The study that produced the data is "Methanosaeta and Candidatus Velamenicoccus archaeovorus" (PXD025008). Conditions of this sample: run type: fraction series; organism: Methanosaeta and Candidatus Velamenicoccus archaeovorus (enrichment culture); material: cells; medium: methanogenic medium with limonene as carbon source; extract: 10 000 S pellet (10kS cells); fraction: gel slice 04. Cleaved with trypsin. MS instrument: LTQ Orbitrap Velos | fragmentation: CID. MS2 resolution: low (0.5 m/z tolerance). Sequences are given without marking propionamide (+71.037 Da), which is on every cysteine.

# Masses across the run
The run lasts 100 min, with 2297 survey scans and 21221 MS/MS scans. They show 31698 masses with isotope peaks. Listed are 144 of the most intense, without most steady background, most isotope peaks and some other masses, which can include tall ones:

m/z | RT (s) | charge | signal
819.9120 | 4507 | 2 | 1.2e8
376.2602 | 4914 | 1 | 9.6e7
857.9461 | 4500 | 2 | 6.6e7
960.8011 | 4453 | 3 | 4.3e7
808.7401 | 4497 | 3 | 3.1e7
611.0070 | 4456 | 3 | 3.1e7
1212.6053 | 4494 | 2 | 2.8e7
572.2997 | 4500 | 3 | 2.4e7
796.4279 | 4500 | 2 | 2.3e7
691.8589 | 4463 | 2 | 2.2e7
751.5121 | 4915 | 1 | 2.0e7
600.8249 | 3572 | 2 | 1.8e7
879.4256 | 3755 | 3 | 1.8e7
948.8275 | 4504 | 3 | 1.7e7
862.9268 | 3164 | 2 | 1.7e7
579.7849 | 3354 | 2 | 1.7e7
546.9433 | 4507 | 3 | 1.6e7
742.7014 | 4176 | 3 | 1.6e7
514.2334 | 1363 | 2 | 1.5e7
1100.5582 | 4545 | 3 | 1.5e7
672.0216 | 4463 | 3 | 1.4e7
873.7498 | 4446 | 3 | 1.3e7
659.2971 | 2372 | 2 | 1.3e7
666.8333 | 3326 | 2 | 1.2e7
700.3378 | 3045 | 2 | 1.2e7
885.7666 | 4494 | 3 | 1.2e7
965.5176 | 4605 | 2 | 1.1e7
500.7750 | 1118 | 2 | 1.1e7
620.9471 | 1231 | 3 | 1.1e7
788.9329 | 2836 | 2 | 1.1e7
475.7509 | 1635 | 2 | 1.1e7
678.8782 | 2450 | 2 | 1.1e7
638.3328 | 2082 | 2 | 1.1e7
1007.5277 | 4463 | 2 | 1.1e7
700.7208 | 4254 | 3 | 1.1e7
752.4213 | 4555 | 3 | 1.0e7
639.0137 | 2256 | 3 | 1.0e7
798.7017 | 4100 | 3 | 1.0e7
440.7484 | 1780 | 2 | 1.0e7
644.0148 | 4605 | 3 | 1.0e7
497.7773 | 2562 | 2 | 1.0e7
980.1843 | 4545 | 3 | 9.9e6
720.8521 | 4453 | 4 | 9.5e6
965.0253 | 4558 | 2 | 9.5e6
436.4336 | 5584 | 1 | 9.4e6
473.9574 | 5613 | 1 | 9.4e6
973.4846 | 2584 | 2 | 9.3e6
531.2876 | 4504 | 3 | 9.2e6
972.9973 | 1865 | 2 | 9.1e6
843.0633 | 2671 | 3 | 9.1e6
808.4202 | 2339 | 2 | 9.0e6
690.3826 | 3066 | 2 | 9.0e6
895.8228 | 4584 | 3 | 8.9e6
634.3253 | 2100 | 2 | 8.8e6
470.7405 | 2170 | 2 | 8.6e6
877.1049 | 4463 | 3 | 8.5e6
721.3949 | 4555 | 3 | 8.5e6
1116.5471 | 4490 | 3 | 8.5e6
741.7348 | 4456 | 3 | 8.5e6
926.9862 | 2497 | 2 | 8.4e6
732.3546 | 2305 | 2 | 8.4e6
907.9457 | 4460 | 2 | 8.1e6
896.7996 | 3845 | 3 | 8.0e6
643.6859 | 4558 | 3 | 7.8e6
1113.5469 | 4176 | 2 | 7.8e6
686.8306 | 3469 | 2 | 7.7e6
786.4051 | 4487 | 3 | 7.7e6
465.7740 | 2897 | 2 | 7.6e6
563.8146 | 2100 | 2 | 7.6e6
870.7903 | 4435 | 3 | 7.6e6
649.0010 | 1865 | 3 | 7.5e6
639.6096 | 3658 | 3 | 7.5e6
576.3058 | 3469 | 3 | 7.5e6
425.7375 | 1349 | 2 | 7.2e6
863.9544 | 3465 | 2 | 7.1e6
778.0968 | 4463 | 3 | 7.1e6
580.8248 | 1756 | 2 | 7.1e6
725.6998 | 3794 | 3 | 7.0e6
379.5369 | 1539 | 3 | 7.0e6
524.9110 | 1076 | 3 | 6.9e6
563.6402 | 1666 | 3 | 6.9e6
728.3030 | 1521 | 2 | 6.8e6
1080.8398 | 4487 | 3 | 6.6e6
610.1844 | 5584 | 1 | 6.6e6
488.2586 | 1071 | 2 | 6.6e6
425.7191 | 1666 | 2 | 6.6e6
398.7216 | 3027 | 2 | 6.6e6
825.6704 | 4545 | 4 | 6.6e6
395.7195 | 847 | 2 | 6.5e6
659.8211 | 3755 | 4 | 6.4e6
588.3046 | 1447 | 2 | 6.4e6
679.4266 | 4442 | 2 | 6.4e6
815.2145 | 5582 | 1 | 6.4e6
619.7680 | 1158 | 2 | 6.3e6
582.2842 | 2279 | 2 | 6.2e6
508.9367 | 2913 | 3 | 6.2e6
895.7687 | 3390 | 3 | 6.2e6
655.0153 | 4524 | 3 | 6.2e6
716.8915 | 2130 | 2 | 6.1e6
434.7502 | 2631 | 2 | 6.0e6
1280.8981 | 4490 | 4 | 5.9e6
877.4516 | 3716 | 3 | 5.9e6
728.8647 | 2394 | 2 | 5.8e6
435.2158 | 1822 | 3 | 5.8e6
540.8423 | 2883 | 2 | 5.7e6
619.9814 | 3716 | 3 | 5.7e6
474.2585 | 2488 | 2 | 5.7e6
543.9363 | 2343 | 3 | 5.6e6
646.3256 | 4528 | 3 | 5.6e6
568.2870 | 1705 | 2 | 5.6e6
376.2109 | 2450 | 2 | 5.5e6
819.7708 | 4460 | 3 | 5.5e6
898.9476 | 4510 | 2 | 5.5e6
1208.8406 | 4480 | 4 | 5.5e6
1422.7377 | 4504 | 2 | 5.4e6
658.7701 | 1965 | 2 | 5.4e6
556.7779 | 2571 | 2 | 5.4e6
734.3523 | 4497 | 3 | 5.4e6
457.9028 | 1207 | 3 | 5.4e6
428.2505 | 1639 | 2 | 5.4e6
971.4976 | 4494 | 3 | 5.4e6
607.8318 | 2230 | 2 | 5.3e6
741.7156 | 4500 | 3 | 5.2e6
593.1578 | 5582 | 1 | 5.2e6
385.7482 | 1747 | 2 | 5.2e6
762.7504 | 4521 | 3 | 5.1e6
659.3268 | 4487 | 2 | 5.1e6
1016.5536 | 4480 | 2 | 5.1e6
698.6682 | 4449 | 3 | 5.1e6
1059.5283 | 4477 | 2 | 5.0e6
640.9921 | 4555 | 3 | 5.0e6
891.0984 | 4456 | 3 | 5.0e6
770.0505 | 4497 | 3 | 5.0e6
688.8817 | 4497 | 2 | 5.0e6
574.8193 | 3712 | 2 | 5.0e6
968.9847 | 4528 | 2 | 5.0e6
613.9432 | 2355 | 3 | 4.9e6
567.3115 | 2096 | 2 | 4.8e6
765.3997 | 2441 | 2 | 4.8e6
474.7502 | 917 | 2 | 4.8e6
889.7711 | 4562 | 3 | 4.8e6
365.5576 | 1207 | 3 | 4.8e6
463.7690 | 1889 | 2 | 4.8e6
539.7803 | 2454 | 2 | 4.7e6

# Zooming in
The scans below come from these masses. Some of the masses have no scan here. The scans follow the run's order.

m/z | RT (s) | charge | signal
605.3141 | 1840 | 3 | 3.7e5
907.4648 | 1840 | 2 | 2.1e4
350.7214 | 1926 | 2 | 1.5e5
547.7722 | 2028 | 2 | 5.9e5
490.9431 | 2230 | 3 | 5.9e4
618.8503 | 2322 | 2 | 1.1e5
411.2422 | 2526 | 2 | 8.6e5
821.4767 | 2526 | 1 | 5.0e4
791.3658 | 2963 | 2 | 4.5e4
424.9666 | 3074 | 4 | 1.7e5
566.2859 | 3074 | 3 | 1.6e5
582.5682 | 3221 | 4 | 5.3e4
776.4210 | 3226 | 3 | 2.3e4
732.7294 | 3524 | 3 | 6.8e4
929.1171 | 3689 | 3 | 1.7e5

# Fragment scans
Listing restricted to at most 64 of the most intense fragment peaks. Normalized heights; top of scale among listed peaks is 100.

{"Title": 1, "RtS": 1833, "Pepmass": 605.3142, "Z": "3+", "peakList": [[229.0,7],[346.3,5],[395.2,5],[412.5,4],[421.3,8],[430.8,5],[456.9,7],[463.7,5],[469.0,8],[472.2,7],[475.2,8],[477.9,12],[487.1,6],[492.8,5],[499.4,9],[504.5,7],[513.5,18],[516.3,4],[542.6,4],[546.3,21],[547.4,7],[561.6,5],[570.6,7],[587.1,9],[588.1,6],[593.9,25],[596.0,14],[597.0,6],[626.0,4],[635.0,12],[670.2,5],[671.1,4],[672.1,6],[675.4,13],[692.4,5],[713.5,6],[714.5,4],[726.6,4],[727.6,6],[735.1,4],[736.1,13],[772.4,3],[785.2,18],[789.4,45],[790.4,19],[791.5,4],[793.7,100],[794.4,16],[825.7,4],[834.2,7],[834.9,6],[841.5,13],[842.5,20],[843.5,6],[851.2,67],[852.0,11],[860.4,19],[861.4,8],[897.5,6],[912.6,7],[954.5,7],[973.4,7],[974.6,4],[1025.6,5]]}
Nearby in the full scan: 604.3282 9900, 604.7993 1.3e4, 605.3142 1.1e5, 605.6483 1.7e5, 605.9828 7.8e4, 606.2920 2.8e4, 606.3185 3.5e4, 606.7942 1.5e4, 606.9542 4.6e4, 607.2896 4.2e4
ID: IDDQKIQIANEAEAQK, confident
Explained peaks:
346.3 y3+
395.2 y7++
421.3 b7++
430.8 y8++
472.2 b4+
475.2 y4+
477.9 b8++
513.5 b9++
546.3 y5+
547.4 y5+ isotope
635.0 b11++
672.1 y12++
675.4 y6+
713.5 b6+
736.1 y13++
772.4 y7-NH3+
789.4 y7+
790.4 y7+ isotope
793.7 y14++
841.5 b7+
851.2 y15++
860.4 y8+
861.4 y8+ isotope
954.5 b8+
973.4 y9+
974.6 y9+ isotope
1025.6 b9+

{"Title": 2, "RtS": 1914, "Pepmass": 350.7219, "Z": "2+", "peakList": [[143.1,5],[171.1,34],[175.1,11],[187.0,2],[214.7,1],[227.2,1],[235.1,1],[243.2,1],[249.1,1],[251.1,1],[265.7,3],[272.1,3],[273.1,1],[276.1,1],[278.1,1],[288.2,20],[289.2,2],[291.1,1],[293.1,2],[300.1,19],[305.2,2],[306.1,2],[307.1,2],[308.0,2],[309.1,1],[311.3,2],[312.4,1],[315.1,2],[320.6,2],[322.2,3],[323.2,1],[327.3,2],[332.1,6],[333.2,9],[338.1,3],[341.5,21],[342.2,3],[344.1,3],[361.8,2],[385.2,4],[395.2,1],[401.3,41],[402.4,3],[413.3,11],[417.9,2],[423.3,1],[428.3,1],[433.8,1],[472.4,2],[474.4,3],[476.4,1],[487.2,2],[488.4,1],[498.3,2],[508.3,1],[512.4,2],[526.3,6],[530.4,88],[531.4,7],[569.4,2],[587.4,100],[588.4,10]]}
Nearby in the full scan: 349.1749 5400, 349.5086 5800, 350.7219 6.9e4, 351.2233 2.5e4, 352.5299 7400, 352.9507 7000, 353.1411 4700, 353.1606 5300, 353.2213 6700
ID: no confident match

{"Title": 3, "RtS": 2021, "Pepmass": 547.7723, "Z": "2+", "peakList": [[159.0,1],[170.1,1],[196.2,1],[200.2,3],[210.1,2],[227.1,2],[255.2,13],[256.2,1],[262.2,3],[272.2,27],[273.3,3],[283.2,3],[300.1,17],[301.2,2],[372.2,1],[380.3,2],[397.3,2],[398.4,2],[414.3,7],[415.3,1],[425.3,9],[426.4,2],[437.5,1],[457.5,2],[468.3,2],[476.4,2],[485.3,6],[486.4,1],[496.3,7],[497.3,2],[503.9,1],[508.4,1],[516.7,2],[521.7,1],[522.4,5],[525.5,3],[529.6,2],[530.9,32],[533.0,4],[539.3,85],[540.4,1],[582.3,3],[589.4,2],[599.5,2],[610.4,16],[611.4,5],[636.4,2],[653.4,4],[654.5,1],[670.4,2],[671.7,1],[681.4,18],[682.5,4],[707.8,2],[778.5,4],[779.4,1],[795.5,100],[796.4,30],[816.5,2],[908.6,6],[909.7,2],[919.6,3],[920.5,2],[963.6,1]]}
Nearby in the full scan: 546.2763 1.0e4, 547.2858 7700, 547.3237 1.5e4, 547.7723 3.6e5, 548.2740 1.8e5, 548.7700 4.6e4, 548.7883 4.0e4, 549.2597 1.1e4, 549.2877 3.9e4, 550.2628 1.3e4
ID: WLNANAYSR, confident
Explained peaks:
262.2 y2+
272.2 a2+
300.1 b2+
397.3 b3-NH3+
414.3 b3+
415.3 b3+ isotope
425.3 y3+
426.4 y3+ isotope
485.3 b4+
486.4 b4+ isotope
496.3 y4+
497.3 y4+ isotope
582.3 b5-NH3+
599.5 b5+
610.4 y5+
611.4 y5+ isotope
653.4 b6-NH3+
654.5 b6-NH3+ isotope
670.4 b6+
681.4 y6+
682.5 y6+ isotope
778.5 y7-NH3+
779.4 y7-NH3+ isotope
795.5 y7+
796.4 y7+ isotope
816.5 b7-NH3+
908.6 y8+
909.7 y8+ isotope

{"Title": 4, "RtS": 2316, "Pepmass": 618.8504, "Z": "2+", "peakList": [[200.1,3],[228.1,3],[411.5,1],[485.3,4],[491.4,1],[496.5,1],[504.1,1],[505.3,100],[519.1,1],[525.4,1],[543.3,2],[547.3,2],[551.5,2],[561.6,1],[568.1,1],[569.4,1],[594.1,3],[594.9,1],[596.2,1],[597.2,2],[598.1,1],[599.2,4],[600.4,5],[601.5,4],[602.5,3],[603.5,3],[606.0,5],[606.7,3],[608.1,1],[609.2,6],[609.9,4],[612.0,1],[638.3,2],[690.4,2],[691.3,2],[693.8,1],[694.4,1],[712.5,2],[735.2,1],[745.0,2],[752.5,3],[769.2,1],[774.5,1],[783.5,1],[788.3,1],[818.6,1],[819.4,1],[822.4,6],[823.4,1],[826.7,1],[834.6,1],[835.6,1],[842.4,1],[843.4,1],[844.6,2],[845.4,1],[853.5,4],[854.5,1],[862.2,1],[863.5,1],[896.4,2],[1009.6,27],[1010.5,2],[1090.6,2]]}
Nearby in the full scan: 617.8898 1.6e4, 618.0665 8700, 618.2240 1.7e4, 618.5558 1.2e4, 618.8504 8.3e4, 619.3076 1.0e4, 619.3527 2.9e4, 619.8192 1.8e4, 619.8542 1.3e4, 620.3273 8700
ID: NIPEALNPQIK, confident
Explained peaks:
200.1 a2+
228.1 b2+
485.3 y4+
505.3 y9++
599.2 y5+
752.5 b7+
1009.6 y9+
1010.5 y9+ isotope

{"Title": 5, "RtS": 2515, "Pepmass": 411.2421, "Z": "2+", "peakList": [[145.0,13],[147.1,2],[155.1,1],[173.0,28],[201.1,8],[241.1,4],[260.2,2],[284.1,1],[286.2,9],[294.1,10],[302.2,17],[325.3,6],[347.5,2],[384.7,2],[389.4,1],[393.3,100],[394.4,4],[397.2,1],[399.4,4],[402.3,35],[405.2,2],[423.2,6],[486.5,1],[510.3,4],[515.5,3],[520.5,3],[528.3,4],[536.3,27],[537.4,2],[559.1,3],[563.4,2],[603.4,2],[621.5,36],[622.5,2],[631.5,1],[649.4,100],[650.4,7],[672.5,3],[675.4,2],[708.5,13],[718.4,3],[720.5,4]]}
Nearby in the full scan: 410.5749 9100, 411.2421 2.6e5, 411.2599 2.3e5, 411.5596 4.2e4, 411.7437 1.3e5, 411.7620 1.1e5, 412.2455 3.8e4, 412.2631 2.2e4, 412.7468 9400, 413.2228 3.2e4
ID: TALLEFK, confident
Explained peaks:
145.0 a2+
147.1 y1+
173.0 b2+
286.2 b3+
294.1 y2+
325.3 y5++
399.4 b4+
402.3 precursor-H2O++
423.2 y3+
510.3 b5-H2O+
528.3 b5+
536.3 y4+
537.4 y4+ isotope
649.4 y5+
650.4 y5+ isotope
675.4 b6+
720.5 y6+

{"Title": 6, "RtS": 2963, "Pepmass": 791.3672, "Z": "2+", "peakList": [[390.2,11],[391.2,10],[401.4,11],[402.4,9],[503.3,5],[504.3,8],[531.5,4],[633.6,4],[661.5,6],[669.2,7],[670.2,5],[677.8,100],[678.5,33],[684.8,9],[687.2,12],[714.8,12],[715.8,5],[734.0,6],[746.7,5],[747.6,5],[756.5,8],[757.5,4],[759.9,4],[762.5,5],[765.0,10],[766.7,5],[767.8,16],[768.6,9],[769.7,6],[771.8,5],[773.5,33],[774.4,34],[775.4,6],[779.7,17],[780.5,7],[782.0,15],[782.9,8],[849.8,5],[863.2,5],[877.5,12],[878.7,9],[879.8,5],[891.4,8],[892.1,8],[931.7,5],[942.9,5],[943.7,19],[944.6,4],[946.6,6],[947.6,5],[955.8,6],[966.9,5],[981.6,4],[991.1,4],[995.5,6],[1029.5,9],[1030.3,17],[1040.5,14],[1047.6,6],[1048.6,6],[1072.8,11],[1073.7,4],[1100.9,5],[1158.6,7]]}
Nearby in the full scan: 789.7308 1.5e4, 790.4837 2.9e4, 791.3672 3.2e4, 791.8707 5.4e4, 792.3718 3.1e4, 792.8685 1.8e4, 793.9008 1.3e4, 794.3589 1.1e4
ID: no peptide assigned

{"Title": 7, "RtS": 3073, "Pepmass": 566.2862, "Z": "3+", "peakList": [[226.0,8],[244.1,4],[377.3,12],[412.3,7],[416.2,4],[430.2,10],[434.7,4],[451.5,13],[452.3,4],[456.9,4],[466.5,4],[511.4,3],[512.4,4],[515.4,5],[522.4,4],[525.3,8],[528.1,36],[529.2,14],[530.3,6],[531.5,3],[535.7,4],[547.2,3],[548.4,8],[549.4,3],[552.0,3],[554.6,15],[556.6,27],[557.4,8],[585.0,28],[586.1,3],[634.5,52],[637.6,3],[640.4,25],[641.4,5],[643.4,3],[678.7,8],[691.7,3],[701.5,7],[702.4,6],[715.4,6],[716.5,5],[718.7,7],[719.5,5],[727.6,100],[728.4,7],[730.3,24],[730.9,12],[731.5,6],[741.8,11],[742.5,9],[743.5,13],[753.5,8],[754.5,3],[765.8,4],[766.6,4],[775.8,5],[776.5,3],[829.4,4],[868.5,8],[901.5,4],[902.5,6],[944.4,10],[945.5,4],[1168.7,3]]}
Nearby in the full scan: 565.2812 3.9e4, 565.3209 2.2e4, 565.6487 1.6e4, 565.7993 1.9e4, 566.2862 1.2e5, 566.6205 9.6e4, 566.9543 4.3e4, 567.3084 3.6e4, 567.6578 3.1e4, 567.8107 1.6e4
ID: DKWVGGWDIDLQHK, confident
Explained peaks:
226.0 b2-H2O+
244.1 b2+
377.3 y6++
430.2 b3+
434.7 y7++
511.4 b4-H2O+
525.3 y4+
528.1 y8++ or y13+++
556.6 y9++
585.0 y10++
634.5 y11++
640.4 y5+
641.4 y5+ isotope
727.6 y12++
753.5 y6+
754.5 y6+ isotope
829.4 b7+
868.5 y7+
944.4 b8+
945.5 b8+ isotope
1168.7 y10+

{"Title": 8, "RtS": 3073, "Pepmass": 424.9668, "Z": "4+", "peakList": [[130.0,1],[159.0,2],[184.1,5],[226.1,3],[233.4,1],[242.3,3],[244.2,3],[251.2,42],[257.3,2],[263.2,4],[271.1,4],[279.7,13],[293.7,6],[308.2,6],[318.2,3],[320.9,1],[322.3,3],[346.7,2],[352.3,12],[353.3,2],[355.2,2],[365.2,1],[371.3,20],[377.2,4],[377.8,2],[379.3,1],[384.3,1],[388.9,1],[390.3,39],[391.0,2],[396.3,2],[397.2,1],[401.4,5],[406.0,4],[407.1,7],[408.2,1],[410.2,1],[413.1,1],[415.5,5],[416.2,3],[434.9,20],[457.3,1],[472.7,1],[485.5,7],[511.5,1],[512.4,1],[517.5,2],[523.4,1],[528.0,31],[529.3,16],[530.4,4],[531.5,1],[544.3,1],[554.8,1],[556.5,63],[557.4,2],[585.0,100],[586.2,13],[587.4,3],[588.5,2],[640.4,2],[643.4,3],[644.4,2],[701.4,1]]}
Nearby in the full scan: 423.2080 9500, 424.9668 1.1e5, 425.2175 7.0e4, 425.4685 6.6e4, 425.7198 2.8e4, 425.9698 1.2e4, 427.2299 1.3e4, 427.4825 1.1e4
Same neutral mass as scan 7, at another charge and at about the same time. The peaks in common include that scan's b2+, y5+, y7++, y9++ and y10++.
ID: DKWVGGWDIDLQHK, confident
Explained peaks:
226.1 b2-H2O+
244.2 b2+
293.7 b5++
352.3 y8+++
371.3 y9+++
390.3 y10+++
434.9 y7++
528.0 y8++
529.3 b4+ or b9++
556.5 y9++
585.0 y10++
640.4 y5+

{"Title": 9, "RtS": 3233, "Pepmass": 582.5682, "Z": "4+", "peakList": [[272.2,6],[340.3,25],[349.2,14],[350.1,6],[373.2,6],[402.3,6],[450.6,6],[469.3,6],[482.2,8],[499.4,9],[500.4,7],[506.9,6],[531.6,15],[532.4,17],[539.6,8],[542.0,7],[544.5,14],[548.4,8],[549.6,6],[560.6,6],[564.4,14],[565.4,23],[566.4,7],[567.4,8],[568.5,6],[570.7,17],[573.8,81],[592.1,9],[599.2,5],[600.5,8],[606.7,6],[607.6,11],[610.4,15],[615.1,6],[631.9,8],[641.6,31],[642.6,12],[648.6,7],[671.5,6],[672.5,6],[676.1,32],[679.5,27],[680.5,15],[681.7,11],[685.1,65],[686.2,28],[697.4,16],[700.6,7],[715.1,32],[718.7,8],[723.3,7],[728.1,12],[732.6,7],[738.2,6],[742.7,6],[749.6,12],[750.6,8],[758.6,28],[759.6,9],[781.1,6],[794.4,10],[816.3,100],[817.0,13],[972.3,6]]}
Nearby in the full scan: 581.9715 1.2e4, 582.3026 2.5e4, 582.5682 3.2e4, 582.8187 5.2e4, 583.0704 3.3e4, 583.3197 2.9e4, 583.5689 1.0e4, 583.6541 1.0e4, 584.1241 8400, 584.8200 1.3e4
ID: KFISGPLRPADVSFDPTNIPR, confident
Explained peaks:
272.2 y2+
349.2 y6++
482.2 y4-NH3+
499.4 y4+
544.5 b15+++
564.4 y10-H2O++
592.1 b11++
600.5 y5+
641.6 b12++
676.1 b13-H2O++
685.1 b13++
697.4 y6+
715.1 y13++
749.6 b14-H2O++
758.6 b14++
794.4 y7-H2O+
816.3 b15++
972.3 b18++

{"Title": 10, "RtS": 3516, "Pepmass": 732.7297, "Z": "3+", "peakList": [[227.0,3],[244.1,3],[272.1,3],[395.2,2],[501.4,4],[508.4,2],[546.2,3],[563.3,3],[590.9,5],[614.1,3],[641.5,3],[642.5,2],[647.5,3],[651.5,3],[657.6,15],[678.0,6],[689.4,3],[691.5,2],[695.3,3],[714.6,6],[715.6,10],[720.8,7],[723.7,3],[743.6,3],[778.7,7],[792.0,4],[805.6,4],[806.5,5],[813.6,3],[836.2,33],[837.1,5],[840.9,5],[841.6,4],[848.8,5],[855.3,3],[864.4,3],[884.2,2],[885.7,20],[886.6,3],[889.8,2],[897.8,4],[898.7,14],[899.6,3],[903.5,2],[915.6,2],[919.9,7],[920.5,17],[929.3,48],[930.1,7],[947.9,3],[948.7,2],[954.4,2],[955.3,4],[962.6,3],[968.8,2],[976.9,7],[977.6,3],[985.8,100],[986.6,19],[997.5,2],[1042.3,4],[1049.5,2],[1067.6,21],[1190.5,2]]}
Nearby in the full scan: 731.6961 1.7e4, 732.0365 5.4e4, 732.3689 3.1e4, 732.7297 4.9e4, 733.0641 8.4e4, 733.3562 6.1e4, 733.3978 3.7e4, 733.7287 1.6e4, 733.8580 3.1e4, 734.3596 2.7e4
ID: LLLSVDAGEEEVKQAALADPK, confident
Explained peaks:
244.1 y2+
508.4 b5-H2O+
657.6 y19+++
714.6 y13++
792.0 b15++
836.2 y16++
884.2 b17++
885.7 y17++
898.7 b9+
899.6 b9+ isotope
929.3 y18++
985.8 y19++

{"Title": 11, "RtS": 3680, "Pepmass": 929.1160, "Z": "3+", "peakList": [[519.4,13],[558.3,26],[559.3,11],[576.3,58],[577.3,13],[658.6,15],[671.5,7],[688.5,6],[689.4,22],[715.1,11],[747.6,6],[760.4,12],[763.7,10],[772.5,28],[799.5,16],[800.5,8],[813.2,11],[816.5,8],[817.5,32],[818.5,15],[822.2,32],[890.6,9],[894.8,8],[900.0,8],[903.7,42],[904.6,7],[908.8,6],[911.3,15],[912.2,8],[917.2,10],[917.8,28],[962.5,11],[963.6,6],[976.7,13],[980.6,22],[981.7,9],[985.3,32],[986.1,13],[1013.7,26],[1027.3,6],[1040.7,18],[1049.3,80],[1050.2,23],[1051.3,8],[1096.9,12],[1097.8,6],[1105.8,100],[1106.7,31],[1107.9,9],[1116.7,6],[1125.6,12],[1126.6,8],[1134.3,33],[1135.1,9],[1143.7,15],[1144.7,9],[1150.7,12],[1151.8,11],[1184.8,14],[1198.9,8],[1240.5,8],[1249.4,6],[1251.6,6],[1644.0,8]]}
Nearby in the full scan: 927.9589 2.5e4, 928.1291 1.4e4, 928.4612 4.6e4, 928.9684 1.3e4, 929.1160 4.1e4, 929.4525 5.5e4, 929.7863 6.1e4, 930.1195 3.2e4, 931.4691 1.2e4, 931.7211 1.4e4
ID: LTASGGNNTTAQQALDVYYGALGTENR, fairly confident
Explained peaks:
519.4 y4+
558.3 y5-H2O+
559.3 y5-H2O+ isotope
576.3 y5+
577.3 y5+ isotope
658.6 b14++
671.5 y6-H2O+
689.4 y6+
715.1 b15++
760.4 y7+
772.5 b16++
799.5 y8-H2O+ or b9-NH3+
813.2 b17-H2O++
816.5 b9+
817.5 y8+
818.5 y8+ isotope
822.2 b17++
890.6 y16-H2O++
903.7 b18++
962.5 y9-H2O+
980.6 y9+
981.7 y9+ isotope
985.3 b19++ or y18++
1013.7 b20++
1027.3 y19-H2O++
1049.3 b21++
1105.8 b22++
1116.7 b12+
1134.3 b23++
1143.7 y10+
1144.7 y10+ isotope
1184.8 b24++
1249.4 b25++

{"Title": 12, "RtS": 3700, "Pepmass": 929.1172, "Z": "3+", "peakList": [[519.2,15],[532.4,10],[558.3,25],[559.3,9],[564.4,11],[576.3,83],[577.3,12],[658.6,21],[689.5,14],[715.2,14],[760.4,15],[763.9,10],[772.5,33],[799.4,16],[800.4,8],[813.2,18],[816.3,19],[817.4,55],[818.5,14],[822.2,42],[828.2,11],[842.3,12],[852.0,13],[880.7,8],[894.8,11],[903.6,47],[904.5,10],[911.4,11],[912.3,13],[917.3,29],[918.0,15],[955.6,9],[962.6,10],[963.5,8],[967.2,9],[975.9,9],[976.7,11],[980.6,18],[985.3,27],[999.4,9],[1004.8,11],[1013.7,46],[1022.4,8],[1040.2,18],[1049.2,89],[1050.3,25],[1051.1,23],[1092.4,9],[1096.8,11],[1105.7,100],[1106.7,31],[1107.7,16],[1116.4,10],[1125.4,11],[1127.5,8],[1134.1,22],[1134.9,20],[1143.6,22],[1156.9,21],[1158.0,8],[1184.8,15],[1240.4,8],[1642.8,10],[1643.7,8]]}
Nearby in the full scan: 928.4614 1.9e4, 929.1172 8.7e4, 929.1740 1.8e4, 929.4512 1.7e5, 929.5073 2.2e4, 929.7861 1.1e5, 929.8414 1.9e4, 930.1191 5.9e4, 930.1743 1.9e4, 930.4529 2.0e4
Same precursor as scan 11 and at about the same time. Shared peaks include that scan's b24++, y4+, y5+, y6+, y7+, y8+, y9+ and y10+.
ID: LTASGGNNTTAQQALDVYYGALGTENR, fairly confident
Explained peaks:
519.2 y4+
558.3 y5-H2O+
576.3 y5+
577.3 y5+ isotope
658.6 b14++
689.5 y6+
760.4 y7+
772.5 b16++
799.4 b9-NH3+ or y8-H2O+
816.3 b9+
817.4 y8+
818.5 y8+ isotope
822.2 b17++
903.6 b18++
980.6 y9+
985.3 b19++ or y18++
1013.7 b20++
1040.2 b21-H2O++
1049.2 b21++
1105.7 b22++
1134.1 b23++
1143.6 y10+
1184.8 b24++
1642.8 b17+
1643.7 b17+ isotope

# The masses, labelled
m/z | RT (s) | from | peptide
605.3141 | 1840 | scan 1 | IDDQKIQIANEAEAQK
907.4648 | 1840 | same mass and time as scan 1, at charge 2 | IDDQKIQIANEAEAQK
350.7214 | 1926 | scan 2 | unlabelled
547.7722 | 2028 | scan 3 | WLNANAYSR
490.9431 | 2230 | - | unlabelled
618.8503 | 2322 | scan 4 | NIPEALNPQIK
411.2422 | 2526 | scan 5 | TALLEFK
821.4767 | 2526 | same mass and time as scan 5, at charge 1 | TALLEFK
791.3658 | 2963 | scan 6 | unlabelled
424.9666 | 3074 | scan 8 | DKWVGGWDIDLQHK
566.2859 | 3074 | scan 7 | DKWVGGWDIDLQHK
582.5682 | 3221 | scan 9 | KFISGPLRPADVSFDPTNIPR
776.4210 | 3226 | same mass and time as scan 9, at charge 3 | KFISGPLRPADVSFDPTNIPR
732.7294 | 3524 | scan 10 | LLLSVDAGEEEVKQAALADPK
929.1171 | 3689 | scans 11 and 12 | LTASGGNNTTAQQALDVYYGALGTENR